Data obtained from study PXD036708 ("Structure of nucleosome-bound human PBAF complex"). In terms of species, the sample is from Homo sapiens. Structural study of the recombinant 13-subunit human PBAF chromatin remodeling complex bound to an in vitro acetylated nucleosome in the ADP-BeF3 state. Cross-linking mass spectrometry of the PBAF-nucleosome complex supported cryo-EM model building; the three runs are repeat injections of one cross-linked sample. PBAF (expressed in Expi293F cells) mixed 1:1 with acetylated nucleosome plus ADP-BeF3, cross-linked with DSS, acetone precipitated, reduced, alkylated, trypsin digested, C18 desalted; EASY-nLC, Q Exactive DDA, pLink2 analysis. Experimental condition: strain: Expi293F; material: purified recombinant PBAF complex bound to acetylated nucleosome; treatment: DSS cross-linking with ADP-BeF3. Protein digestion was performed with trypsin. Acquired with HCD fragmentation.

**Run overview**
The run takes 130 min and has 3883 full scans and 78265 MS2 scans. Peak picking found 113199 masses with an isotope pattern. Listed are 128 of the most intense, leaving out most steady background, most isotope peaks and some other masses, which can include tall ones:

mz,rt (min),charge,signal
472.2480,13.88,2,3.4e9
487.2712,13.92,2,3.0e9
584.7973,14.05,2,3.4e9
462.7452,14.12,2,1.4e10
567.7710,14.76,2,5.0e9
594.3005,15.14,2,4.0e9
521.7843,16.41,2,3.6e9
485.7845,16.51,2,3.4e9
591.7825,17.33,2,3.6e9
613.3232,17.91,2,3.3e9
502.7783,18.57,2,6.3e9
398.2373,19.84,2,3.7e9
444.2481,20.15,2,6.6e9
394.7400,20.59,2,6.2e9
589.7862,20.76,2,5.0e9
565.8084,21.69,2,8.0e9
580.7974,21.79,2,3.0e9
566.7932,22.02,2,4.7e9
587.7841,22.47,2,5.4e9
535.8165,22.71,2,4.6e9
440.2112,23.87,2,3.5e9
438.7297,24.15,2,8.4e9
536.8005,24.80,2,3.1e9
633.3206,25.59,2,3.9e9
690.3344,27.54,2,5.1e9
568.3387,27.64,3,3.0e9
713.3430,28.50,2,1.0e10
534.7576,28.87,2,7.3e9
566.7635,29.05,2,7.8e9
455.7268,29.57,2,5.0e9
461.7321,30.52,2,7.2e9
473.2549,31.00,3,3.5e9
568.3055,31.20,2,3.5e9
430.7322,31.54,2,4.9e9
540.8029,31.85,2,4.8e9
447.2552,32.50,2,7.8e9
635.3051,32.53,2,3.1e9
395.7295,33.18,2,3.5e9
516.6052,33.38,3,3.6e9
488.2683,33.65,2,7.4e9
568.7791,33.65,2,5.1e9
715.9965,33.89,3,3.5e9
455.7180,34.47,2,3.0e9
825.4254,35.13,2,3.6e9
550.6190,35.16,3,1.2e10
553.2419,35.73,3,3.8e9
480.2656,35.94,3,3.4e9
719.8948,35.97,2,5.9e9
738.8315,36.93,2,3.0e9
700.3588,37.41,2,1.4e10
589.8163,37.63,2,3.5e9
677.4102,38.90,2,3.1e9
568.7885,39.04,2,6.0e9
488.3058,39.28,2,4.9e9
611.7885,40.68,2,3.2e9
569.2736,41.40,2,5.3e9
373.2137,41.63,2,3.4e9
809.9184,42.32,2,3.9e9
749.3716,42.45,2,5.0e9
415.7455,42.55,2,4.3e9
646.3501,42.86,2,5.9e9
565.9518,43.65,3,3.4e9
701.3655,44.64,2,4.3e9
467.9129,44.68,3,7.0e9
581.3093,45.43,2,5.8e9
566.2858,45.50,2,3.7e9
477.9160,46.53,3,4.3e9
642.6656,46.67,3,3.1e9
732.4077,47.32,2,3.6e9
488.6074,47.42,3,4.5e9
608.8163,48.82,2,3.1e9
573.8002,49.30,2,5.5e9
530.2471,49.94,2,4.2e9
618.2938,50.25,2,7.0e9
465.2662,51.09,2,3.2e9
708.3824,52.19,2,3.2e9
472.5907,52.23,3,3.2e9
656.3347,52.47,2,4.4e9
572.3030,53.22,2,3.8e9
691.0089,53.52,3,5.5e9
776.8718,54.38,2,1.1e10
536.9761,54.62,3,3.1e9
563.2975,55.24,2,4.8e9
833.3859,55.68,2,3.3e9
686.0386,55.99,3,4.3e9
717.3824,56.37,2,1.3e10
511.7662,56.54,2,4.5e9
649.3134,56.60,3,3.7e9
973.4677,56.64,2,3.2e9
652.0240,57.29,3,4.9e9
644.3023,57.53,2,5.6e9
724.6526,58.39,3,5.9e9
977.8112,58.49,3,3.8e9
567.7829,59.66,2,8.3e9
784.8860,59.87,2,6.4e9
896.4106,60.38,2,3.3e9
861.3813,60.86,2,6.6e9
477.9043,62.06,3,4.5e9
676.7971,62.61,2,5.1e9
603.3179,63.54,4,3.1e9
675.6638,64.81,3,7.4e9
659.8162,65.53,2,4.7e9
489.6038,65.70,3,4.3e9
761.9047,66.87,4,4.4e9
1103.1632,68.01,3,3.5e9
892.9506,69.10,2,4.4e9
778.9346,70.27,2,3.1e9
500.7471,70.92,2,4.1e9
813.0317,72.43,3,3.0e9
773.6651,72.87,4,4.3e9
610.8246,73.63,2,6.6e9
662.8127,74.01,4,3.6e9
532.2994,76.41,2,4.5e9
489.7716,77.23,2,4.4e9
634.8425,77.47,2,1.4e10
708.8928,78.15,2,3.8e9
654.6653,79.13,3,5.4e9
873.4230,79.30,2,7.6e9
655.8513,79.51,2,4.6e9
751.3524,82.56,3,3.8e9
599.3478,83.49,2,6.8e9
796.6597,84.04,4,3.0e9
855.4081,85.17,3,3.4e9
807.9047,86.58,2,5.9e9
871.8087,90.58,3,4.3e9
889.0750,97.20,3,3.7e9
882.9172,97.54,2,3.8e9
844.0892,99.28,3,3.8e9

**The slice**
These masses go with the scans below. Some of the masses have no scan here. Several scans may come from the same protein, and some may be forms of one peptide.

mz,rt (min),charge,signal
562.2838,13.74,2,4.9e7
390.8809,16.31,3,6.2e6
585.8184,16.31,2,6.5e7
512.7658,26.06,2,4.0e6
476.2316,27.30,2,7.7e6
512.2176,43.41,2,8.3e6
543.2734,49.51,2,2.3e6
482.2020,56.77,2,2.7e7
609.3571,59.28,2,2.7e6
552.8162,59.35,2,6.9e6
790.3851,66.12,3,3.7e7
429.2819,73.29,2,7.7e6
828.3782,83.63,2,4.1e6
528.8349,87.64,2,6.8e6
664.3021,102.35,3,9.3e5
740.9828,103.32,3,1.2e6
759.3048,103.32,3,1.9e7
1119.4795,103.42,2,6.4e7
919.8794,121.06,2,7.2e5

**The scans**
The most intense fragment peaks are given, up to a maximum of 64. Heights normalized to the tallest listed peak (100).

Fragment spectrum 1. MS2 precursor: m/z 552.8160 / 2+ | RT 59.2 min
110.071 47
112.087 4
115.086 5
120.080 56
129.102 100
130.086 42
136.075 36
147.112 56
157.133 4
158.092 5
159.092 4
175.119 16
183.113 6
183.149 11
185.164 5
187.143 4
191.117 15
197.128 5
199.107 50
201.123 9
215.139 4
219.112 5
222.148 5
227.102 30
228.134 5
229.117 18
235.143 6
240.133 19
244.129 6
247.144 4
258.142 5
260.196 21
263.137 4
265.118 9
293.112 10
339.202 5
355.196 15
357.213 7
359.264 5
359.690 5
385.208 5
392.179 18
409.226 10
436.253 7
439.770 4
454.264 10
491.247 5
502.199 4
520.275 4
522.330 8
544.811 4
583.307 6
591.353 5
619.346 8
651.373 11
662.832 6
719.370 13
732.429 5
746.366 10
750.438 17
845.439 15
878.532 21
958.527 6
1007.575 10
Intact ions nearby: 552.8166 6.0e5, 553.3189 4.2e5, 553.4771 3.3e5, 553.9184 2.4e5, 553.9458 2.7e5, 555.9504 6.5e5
Identified fragments: 129.102 = y1-H2O, 130.086 = y1-NH3, 136.075 = imm Y, 147.112 = y1, 199.107 = a2, 201.123 = internal-VE-CO, 227.102 = b2, 229.117 = internal-VE, 235.143 = internal-YV-CO, 240.133 = internal-EK-H2O, 258.142 = internal-EK, 260.196 = y2, 263.137 = internal-YV, 265.118 = internal-EY-CO, 293.112 = internal-EY, 339.202 = internal-EKV-H2O, 355.196 = b3, 357.213 = internal-EKV, 359.264 = y3, 392.179 = internal-VEY, 436.253 = b4-H2O, 439.770 = y7(2+), 454.264 = b4, 491.247 = internal-VEYV, 520.275 = internal-KVEY, 522.330 = y4, 583.307 = b5, 651.373 = y5, 732.429 = y6-H2O, 746.366 = b6, 750.438 = y6, 845.439 = b7, 878.532 = y7, 958.527 = b8, 1007.575 = y8
ID: PEKVEYVIK
Certainty: firm, 99%

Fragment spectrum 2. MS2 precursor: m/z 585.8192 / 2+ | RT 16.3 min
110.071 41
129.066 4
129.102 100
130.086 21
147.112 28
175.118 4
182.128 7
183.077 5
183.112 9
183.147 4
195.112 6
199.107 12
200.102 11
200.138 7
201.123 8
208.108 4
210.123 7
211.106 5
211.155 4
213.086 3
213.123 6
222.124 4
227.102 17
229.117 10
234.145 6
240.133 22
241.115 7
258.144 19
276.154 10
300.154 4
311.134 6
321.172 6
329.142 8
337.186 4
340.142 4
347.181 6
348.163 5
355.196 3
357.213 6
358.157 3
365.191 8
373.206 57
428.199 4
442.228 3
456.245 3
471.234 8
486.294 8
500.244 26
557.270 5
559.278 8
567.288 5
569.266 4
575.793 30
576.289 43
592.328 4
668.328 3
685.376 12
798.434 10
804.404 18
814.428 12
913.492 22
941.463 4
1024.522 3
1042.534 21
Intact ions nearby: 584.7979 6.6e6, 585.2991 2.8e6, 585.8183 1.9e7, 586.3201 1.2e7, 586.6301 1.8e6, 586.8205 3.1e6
Identified fragments: 129.102 = y1-H2O, 130.086 = y1-NH3, 147.112 = y1, 240.133 = b2-H2O, 241.115 = b2-NH3, 258.144 = b2, 276.154 = y2, 300.154 = internal-VEA, 311.134 = internal-EAQ-H2O, 329.142 = internal-EAQ, 355.196 = y3-H2O, 357.213 = b3, 358.157 = internal-EVE, 373.206 = y3, 442.228 = internal-EAQL, 486.294 = y4, 668.328 = b6-NH3, 685.376 = y6, 798.434 = b7, 814.428 = y7, 913.492 = y8, 1024.522 = b9, 1042.534 = y9
ID: KEVEAQLPEK
Certainty: firm, 99%
Further peaks fit a co-eluting peptide: QVHPDTGISSK [z=2] - 234.145 = y2, 321.172 = y3, 365.191 = b3, 592.328 = y6, 804.404 = y8, 941.463 = y9

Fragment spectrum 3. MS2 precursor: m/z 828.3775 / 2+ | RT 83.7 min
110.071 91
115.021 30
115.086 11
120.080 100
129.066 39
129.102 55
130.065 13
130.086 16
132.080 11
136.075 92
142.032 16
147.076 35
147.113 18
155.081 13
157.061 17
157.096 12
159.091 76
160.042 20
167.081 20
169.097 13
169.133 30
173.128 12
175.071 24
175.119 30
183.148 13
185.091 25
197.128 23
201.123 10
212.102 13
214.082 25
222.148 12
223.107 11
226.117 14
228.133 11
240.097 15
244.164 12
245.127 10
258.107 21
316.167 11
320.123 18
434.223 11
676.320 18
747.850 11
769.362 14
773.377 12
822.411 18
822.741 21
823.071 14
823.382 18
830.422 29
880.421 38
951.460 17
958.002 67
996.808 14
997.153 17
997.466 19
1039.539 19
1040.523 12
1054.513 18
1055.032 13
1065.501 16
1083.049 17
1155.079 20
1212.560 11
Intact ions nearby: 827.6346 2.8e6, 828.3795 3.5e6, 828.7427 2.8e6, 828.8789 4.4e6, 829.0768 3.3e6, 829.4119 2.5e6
Identified fragments: 120.080 = imm F, 129.102 = y1-H2O, 130.086 = y1-NH3, 147.113 = y1, 159.091 = imm W, 240.097 = b2-H2O, 258.107 = b2, 316.167 = internal-APF, 434.223 = y4, 880.421 = y8, 951.460 = y9, 1065.501 = y10, 1212.560 = y11
ID: EQWFNAPFAMTGEK
Certainty: good, 90%

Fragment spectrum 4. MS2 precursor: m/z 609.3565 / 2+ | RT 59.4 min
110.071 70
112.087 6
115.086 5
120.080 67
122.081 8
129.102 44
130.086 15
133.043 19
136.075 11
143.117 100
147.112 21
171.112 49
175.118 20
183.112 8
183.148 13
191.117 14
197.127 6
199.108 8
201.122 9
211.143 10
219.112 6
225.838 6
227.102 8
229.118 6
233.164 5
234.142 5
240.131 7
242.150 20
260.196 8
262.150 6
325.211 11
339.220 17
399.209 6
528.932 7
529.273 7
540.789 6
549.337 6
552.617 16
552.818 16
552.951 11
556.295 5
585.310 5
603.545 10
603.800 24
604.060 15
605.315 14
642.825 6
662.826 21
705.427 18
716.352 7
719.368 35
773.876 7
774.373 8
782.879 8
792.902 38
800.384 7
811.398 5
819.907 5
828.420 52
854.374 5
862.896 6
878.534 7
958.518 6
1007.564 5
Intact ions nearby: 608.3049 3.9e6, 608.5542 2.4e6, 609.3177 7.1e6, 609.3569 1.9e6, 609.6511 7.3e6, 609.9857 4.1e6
Relative to scan 1, this peptide measures about 113.08 Da heavier. Recurring here: scan 1's y1, y2, y7 and y8. Moved by the same mass: scan 1's b7 to 958.518 (b8 here).
Identified fragments: 129.102 = y1-H2O, 130.086 = y1-NH3, 136.075 = imm Y, 147.112 = y1, 183.148 = a2, 211.143 = b2, 260.196 = y2, 549.337 = b5-H2O, 552.818 = y9(2+), 878.534 = y7, 958.518 = b8, 1007.564 = y8
ID: LPEKVEYVIK
Certainty: fair, 80%
Runners-up: other, speculative, 20%

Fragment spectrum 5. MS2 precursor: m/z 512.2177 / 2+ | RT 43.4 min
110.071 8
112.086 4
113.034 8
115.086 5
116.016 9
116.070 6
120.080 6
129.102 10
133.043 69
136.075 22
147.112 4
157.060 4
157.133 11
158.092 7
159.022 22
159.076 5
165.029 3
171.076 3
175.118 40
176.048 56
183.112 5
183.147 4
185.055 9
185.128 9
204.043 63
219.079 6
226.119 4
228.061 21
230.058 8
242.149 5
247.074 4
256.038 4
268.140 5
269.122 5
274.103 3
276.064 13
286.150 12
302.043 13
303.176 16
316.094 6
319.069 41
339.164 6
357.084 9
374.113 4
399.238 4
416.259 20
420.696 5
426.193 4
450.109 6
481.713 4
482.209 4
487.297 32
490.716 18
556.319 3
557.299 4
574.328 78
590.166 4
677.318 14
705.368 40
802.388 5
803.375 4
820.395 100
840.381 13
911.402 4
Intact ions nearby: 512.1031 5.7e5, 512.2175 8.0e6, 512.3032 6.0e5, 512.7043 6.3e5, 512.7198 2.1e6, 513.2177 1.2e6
Identified fragments: 112.086 = imm R-NH3, 133.043 = imm C(cam), 157.133 = internal-AL-CO, 158.092 = y1-NH3, 159.076 = internal-SA, 175.118 = y1, 176.048 = a1, 185.128 = internal-AL, 204.043 = b1, 219.079 = internal-MS, 242.149 = internal-LQ, 247.074 = internal-DM, 286.150 = y2-NH3, 303.176 = y2, 319.069 = b2, 399.238 = y3-NH3, 416.259 = y3, 450.109 = b3, 487.297 = y4, 556.319 = y5-H2O, 557.299 = y5-NH3, 574.328 = y5, 590.166 = b5-H2O, 705.368 = y6, 802.388 = y7-H2O, 803.375 = y7-NH3, 820.395 = y7
ID: [Carbamyl]-C[Carbamidomethyl]DMSALQR
Certainty: good, 90%

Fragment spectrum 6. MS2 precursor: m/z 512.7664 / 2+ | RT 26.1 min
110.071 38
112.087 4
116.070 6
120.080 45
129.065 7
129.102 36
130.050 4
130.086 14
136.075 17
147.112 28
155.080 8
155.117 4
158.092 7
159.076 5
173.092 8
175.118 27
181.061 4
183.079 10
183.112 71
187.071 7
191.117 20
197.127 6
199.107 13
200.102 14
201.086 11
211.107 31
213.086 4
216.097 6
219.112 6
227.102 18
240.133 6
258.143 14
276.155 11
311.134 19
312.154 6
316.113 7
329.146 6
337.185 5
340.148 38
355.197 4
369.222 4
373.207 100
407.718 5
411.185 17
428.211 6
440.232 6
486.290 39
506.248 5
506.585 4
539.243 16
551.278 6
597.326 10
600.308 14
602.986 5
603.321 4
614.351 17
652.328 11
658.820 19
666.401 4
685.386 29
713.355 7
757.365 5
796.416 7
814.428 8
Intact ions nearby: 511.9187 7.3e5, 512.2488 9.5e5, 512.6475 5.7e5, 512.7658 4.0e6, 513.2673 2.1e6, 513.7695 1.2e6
Relative to scan 2, the neutral mass is about 146.11 Da lighter. Recurring here: scan 2's y1, y2, y3, y4, y6 and y7. Moved by the same mass: scan 2's b3 to 211.107 (b2 here), b7 to 652.328 (b6 here).
Identified fragments: 129.102 = y1-H2O, 130.086 = y1-NH3, 147.112 = y1, 173.092 = internal-EA-CO, 183.112 = a2, 199.107 = internal-PE-CO, 200.102 = internal-AQ, 201.086 = internal-EA, 211.107 = b2, 227.102 = internal-PE, 258.143 = y2-H2O, 276.155 = y2, 311.134 = internal-EAQ-H2O, 312.154 = a3, 329.146 = internal-EAQ, 340.148 = b3, 355.197 = y3-H2O, 373.207 = y3, 407.718 = y7(2+), 411.185 = b4, 428.211 = internal-VEAQ, 486.290 = y4, 539.243 = b5, 597.326 = y5-NH3, 614.351 = y5, 652.328 = b6, 685.386 = y6, 796.416 = y7-H2O, 814.428 = y7
ID: [Glu->pyro-Glu]-EVEAQLPEK
Certainty: fair, 75%
Runners-up: other, speculative, 25%

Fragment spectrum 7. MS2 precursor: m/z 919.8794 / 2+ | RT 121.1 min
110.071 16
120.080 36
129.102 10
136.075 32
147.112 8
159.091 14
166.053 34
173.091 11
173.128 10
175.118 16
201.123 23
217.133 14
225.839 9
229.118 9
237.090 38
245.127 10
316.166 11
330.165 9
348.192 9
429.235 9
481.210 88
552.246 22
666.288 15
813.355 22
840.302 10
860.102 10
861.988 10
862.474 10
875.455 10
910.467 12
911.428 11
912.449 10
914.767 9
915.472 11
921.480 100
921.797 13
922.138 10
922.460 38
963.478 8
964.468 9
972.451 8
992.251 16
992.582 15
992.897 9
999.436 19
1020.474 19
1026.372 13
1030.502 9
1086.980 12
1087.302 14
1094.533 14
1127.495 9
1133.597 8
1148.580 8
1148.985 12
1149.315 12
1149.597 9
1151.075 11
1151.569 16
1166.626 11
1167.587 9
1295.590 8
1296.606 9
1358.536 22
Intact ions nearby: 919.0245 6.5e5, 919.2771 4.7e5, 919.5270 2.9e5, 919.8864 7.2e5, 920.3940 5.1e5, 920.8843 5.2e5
Identified fragments: 120.080 = imm F, 159.091 = imm W, 166.053 = y1, 173.091 = y2-CH4SO, 237.090 = y2, 316.166 = internal-APF, 481.210 = y4, 552.246 = y5, 666.288 = y6, 813.355 = y7, 999.436 = y8, 1127.495 = y9, 1358.536 = b11
ID: SC[Carbamidomethyl]STFEQWFNAPFAM[Oxidation]
Certainty: good, 90%

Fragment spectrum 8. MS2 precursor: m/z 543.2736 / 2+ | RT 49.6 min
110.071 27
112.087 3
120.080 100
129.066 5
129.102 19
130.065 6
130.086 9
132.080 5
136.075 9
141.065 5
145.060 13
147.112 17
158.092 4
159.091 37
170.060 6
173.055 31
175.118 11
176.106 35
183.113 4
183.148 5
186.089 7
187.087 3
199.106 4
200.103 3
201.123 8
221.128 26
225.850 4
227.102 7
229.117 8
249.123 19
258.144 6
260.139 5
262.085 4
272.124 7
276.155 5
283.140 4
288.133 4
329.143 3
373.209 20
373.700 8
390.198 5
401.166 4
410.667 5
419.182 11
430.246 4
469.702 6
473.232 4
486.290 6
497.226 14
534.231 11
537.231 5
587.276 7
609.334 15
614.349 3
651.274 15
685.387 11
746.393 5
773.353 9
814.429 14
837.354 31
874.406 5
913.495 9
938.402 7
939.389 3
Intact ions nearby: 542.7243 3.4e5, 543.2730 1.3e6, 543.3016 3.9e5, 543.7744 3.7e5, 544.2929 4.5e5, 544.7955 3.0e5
Against scan 2, the neutral mass is about 85.09 Da lighter. The peaks in common include scan 2's y1, y2, y3, y4, y6, y7 and y8. Moved by the same mass: that scan's b2 to 173.055 (b1 here), b3 to 272.124 (b2 here).
Identified fragments: 129.102 = y1-H2O, 130.086 = y1-NH3, 145.060 = a1, 147.112 = y1, 173.055 = b1, 258.144 = y2-H2O, 272.124 = b2, 276.155 = y2, 329.143 = internal-EAQ, 373.209 = y3, 401.166 = b3, 486.290 = y4, 614.349 = y5, 685.387 = y6, 814.429 = y7, 913.495 = y8
ID: [Carbamyl]-EVEAQLPEK
Certainty: good, 90%

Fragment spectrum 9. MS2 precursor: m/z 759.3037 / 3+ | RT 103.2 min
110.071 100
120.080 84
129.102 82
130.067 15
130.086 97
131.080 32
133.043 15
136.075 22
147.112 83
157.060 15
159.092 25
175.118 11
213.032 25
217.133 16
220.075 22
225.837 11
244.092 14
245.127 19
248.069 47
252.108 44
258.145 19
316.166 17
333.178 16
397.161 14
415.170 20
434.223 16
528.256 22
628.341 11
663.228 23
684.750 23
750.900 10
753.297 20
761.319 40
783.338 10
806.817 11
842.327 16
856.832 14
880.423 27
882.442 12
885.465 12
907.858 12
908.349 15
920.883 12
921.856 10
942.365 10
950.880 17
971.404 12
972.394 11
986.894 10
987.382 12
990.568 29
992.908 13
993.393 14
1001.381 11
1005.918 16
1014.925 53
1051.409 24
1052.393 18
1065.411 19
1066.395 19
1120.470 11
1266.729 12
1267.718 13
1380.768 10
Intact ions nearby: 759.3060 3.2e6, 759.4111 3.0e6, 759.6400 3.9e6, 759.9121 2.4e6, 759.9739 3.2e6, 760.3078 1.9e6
Identified fragments: 120.080 = imm F, 129.102 = y1-H2O, 130.067 = y2-NH3(2+), 130.086 = y1-NH3, 133.043 = imm C(cam), 147.112 = y1, 159.092 = imm W, 220.075 = a2, 248.069 = b2, 258.145 = y2-H2O, 316.166 = internal-APF, 333.178 = y3, 434.223 = y4, 753.297 = parent-H2O(3+), 880.423 = y8, 920.883 = y15(2+), 971.404 = y16(2+), 1005.918 = y17-H2O(2+), 1014.925 = y17(2+)
ID: SC[Carbamidomethyl]STFEQWFNAPFAMTGEK + a calcium ion in place of two protons (+37.947 Da) (site open)
Certainty: tentative, 40%
Runners-up: other, tentative, 60%

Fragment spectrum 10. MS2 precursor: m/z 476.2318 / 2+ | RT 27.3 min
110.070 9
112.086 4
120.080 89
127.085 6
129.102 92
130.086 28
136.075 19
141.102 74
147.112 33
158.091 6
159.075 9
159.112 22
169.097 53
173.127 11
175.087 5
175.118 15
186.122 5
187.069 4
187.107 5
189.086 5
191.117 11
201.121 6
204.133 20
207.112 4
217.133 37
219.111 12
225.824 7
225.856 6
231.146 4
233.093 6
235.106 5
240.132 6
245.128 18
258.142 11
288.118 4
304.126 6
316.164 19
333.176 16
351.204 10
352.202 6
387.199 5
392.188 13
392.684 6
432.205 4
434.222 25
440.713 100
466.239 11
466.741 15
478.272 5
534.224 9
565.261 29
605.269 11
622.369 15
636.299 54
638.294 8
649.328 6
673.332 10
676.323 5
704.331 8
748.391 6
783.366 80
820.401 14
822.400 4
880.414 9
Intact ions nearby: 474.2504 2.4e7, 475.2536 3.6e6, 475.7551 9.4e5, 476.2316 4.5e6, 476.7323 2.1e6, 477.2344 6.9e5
Against scan 3, this peptide measures about 704.29 Da lighter. The peaks in common include that scan's y1, y4 and y8.
Identified fragments: 120.080 = imm F, 129.102 = y1-H2O, 130.086 = y1-NH3, 141.102 = a2, 147.112 = y1, 159.075 = internal-TG, 169.097 = b2, 187.069 = internal-GE, 191.117 = internal-FA-CO, 217.133 = internal-PF-CO, 219.111 = internal-FA, 233.093 = internal-MT, 245.128 = internal-PF, 258.142 = y2-H2O, 288.118 = internal-TGE, 316.164 = b3, 333.176 = y3, 387.199 = b4, 392.188 = y7(2+), 432.205 = y8-NH3(2+), 434.222 = y4, 440.713 = y8(2+), 565.261 = y5, 605.269 = internal-PFAMTG, 636.299 = y6, 783.366 = y7, 880.414 = y8
ID: APFAMTGEK
Certainty: firm, 98%

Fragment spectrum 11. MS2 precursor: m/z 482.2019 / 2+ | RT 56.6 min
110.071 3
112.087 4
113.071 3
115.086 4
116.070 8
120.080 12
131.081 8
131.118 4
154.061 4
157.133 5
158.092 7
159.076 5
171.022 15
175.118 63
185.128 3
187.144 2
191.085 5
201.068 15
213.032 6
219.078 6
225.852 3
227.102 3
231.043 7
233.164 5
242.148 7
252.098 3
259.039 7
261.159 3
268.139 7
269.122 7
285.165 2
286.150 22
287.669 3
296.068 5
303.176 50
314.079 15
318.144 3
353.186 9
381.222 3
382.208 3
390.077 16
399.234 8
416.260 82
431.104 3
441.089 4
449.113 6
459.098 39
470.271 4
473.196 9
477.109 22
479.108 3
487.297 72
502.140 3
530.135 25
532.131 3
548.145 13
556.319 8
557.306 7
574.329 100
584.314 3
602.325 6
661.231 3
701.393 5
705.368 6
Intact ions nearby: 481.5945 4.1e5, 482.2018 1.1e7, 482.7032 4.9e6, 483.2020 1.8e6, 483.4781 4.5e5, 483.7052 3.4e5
Against scan 5, the neutral mass is about 60.03 Da lighter. The peaks in common include that scan's y1, y2, y3, y4, y5 and y6. Shifted by that mass: that scan's b2 to 259.039, b3 to 390.077.
Identified fragments: 112.087 = imm R-NH3, 131.081 = internal-SA-CO, 157.133 = internal-AL-CO, 158.092 = y1-NH3, 159.076 = internal-SA, 175.118 = y1, 185.128 = internal-AL, 191.085 = internal-MS-CO, 201.068 = internal-MS-H2O, 219.078 = internal-MS, 231.043 = a2, 242.148 = internal-LQ, 259.039 = b2, 285.165 = y2-H2O, 286.150 = y2-NH3, 287.669 = y5(2+), 303.176 = y2, 353.186 = y6(2+), 390.077 = b3, 399.234 = y3-NH3, 416.260 = y3, 449.113 = a4, 459.098 = b4-H2O, 470.271 = y4-NH3, 473.196 = parent-H2O(2+), 477.109 = b4, 487.297 = y4, 530.135 = b5-H2O, 548.145 = b5, 556.319 = y5-H2O, 557.306 = y5-NH3, 574.329 = y5, 661.231 = b6, 705.368 = y6
ID: C[Pyro-carbamidomethyl]DMSALQR
Certainty: fair, 75%
Runners-up: other, speculative, 25%

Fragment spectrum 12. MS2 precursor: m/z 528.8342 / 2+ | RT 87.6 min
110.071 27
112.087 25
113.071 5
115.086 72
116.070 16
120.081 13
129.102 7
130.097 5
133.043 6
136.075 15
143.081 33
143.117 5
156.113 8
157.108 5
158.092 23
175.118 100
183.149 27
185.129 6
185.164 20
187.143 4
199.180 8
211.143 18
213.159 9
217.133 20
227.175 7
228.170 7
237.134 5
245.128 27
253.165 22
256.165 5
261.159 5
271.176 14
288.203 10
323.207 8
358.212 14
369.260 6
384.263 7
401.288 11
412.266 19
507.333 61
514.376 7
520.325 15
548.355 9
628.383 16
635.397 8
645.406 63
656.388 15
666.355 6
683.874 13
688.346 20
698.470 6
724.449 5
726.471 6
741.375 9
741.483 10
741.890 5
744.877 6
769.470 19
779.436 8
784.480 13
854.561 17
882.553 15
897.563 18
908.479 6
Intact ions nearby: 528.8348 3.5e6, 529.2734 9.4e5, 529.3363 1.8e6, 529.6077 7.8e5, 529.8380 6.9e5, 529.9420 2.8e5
Identified fragments: 112.087 = imm R-NH3, 115.086 = a1, 120.081 = imm F, 143.081 = b1, 157.108 = y1-H2O, 158.092 = y1-NH3, 175.118 = y1, 199.180 = internal-LL-CO, 217.133 = internal-PF-CO, 227.175 = internal-LL, 228.170 = a2, 245.128 = internal-PF, 256.165 = b2, 261.159 = internal-FL, 271.176 = y2-NH3, 288.203 = y2, 323.207 = y5(2+), 358.212 = internal-PFL, 384.263 = y3-NH3, 401.288 = y3, 412.266 = b3, 520.325 = parent-NH3(2+), 548.355 = y4, 628.383 = y5-NH3, 645.406 = y5, 656.388 = b5, 769.470 = b6, 784.480 = y6-NH3, 854.561 = a7, 882.553 = b7, 897.563 = y7-NH3
ID: [Carbamyl]-VLRPFLLR
Certainty: good, 90%

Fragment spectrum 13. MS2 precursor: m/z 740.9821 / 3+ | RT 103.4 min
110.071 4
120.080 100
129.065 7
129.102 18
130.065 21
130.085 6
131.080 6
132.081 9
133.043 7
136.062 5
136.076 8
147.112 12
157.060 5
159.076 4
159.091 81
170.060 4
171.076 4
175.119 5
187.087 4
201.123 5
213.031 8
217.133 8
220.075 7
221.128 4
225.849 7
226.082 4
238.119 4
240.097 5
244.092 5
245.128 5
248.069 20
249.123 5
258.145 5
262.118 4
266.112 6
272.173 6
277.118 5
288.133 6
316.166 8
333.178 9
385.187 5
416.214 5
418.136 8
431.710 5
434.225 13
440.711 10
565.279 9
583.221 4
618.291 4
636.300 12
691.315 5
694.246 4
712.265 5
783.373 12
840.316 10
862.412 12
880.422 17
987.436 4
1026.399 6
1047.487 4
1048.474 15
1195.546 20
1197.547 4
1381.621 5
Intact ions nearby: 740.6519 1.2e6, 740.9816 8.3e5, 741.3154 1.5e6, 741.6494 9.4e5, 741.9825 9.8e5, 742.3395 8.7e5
Compared with scan 3, this peptide measures about 565.18 Da heavier. Recurring here: scan 3's y1, y4 and y8.
Identified fragments: 120.080 = imm F, 129.102 = y1-H2O, 130.085 = y1-NH3, 131.080 = internal-TG-CO, 133.043 = imm C(cam), 147.112 = y1, 159.076 = internal-TG, 159.091 = imm W, 217.133 = internal-PF-CO, 220.075 = a2, 221.128 = internal-TF-CO, 245.128 = internal-PF, 248.069 = b2, 249.123 = internal-TF, 258.145 = y2-H2O, 266.112 = internal-N[Ammonia-loss]AP, 277.118 = internal-FE, 316.166 = internal-APF, 333.178 = y3, 416.214 = y4-H2O, 418.136 = b4-H2O, 431.710 = y8-H2O(2+), 434.225 = y4, 440.711 = y8(2+), 583.221 = b5, 618.291 = y6-H2O, 636.300 = y6, 691.315 = y12(2+), 694.246 = b6-H2O, 712.265 = b6, 783.373 = y7, 840.316 = b7, 862.412 = y8-H2O, 880.422 = y8, 987.436 = y17(2+), 1026.399 = b8, 1048.474 = y10, 1195.546 = y11, 1381.621 = y12
ID: SC[Carbamidomethyl]STFEQWFN[Ammonia-loss]APFAMTGEK
Certainty: fair, 75%
Runners-up: other, speculative, 25%

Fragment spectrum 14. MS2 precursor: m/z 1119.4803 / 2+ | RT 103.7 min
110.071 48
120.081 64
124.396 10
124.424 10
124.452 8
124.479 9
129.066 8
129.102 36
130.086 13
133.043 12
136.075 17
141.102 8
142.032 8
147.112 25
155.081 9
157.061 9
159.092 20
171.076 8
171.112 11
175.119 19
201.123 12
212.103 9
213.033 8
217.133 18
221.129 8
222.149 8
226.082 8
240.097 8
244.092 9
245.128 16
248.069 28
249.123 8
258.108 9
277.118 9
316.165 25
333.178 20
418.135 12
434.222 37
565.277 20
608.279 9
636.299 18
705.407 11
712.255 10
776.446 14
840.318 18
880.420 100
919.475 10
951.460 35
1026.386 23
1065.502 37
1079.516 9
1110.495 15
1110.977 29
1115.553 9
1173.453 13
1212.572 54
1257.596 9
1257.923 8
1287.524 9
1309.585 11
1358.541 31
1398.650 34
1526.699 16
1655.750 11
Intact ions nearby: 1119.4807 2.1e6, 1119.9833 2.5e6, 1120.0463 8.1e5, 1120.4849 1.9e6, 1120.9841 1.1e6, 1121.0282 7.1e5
Relative to scan 3, this peptide measures about 582.21 Da heavier. Recurring here: that scan's y1, y4, y8, y9, y10 and y11. Shifted by that mass: scan 3's b2 to 840.318 (b7 here).
Identified fragments: 120.081 = imm F, 129.102 = y1-H2O, 130.086 = y1-NH3, 133.043 = imm C(cam), 147.112 = y1, 159.092 = imm W, 217.133 = internal-PF-CO, 221.129 = internal-TF-CO, 240.097 = internal-EQ-H2O, 245.128 = internal-PF, 248.069 = b2, 249.123 = internal-TF, 258.108 = internal-EQ, 277.118 = internal-FE, 316.165 = internal-APF, 333.178 = y3, 418.135 = b4-H2O, 434.222 = y4, 636.299 = y6, 712.255 = b6, 840.318 = b7, 880.420 = y8, 951.460 = y9, 1026.386 = b8, 1065.502 = y10, 1110.977 = parent-NH3(2+), 1173.453 = b9, 1212.572 = y11, 1287.524 = b10, 1358.541 = b11, 1398.650 = y12, 1526.699 = y13, 1655.750 = y14
ID: SC[Carbamidomethyl]STFEQWFNAPFAMTGEK
Certainty: firm, 99%

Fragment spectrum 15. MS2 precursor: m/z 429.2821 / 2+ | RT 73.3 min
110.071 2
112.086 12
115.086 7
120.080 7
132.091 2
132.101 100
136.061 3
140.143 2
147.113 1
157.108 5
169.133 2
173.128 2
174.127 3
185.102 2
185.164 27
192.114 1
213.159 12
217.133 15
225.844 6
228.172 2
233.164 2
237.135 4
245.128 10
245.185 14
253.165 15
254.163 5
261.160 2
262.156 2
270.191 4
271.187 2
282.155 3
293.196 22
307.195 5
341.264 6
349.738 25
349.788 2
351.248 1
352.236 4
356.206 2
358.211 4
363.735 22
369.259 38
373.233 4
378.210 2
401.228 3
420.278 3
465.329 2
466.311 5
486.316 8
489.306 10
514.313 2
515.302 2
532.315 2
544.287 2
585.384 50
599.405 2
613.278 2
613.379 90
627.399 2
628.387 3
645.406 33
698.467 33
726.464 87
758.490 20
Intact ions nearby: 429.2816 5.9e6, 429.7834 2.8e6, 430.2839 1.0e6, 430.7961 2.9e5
Identified fragments: 112.086 = imm R-NH3, 120.080 = imm F, 132.101 = y1, 185.164 = a2, 213.159 = b2, 217.133 = internal-PF-CO, 233.164 = internal-FL-CO, 245.128 = internal-PF, 245.185 = y2, 254.163 = internal-RP, 261.160 = internal-FL, 270.191 = internal-LR, 307.195 = b5(2+), 341.264 = a3, 351.248 = b3-H2O, 352.236 = b3-NH3, 358.211 = internal-PFL, 363.735 = b6(2+), 369.259 = b3, 401.228 = internal-RPF, 420.278 = parent-H2O(2+), 466.311 = b4, 489.306 = y4, 514.313 = internal-LRPF, 585.384 = a5, 613.379 = b5, 645.406 = y5, 698.467 = a6, 726.464 = b6, 758.490 = y6
ID: VLRPFLL
Certainty: firm, 99%

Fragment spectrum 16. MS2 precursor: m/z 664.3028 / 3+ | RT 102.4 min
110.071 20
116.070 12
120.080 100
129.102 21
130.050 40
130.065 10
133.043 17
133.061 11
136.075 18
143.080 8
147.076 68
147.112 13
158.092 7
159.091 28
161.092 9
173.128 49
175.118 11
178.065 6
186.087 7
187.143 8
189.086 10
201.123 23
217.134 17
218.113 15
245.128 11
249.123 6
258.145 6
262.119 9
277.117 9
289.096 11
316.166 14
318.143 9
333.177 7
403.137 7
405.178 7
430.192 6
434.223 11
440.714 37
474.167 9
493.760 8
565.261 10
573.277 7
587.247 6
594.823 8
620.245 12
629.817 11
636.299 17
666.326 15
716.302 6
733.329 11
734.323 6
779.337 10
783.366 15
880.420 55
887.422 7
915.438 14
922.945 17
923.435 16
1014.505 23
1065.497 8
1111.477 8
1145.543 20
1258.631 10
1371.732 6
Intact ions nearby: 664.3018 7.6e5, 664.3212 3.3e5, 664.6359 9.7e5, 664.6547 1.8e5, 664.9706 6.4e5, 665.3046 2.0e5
Relative to scan 14, this peptide measures about 247.06 Da lighter. Shared peaks include scan 14's y1, y3, y4, y6, y8 and y10. Shifted by that mass: scan 14's b8 to 779.337 (b6 here), b11 to 1111.477 (b9 here).
Identified fragments: 120.080 = imm F, 129.102 = y1-H2O, 147.112 = y1, 159.091 = imm W, 161.092 = a2, 189.086 = b2, 258.145 = y2-H2O, 316.166 = internal-APF, 318.143 = b3-H2O, 333.177 = y3, 405.178 = internal-FEQ, 434.223 = y4, 440.714 = y8(2+), 565.261 = y5, 636.299 = y6, 779.337 = b6, 783.366 = y7, 880.420 = y8, 1065.497 = y10, 1111.477 = b9
ID: STFEQWFNAPFAMTGEK
Certainty: firm, 99%

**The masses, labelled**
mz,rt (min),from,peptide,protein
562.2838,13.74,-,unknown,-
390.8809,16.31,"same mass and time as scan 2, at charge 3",KEVEAQLPEK,SMARCA4
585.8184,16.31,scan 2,KEVEAQLPEK,SMARCA4
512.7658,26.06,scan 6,[Glu->pyro-Glu]-EVEAQLPEK (uncertain),"SMARCA4, if the peptide is right"
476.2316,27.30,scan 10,APFAMTGEK,SMARCA4
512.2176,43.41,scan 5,[Carbamyl]-C[Carbamidomethyl]DMSALQR,SMARCA4
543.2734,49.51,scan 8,[Carbamyl]-EVEAQLPEK,SMARCA4
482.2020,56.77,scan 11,C[Pyro-carbamidomethyl]DMSALQR (uncertain),"SMARCA4, if the peptide is right"
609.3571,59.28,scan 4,LPEKVEYVIK (uncertain),"SMARCA4 (or a close relative), if the peptide is right"
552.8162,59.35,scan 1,PEKVEYVIK,SMARCA4 (or a close relative)
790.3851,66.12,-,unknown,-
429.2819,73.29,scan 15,VLRPFLL,SMARCA4 (or a close relative)
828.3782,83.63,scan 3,EQWFNAPFAMTGEK,SMARCA4
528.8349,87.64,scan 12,[Carbamyl]-VLRPFLLR,SMARCA4 (or a close relative)
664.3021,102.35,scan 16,STFEQWFNAPFAMTGEK,SMARCA4
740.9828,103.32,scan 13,SC[Carbamidomethyl]STFEQWFN[Ammonia-loss]APFAMTGEK (uncertain),"SMARCA4, if the peptide is right"
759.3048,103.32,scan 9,"SC[Carbamidomethyl]STFEQWFNAPFAMTGEK, carrying a calcium ion in place of two protons (+37.947 Da) at an undetermined site (only a guess)","SMARCA4, if the peptide is right"
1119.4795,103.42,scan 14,SC[Carbamidomethyl]STFEQWFNAPFAMTGEK,SMARCA4
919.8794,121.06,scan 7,SC[Carbamidomethyl]STFEQWFNAPFAM[Oxidation],SMARCA4 (or a close relative)

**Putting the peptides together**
- Scans 1, 2, 3, 5, 7, 8, 10, 12, 14, 15 and 16: 11 peptides of SWI/SNF-related matrix-associated actin-dependent regulator of chromatin subfamily A member 4 (SMARCA4, P51532). These scans cover residues 935-953, 971-978 and 982-1005 of its 1647 residues. 4 of the peptides could also come from a close relative. Scans 4, 6, 9, 11 and 13 may belong here too.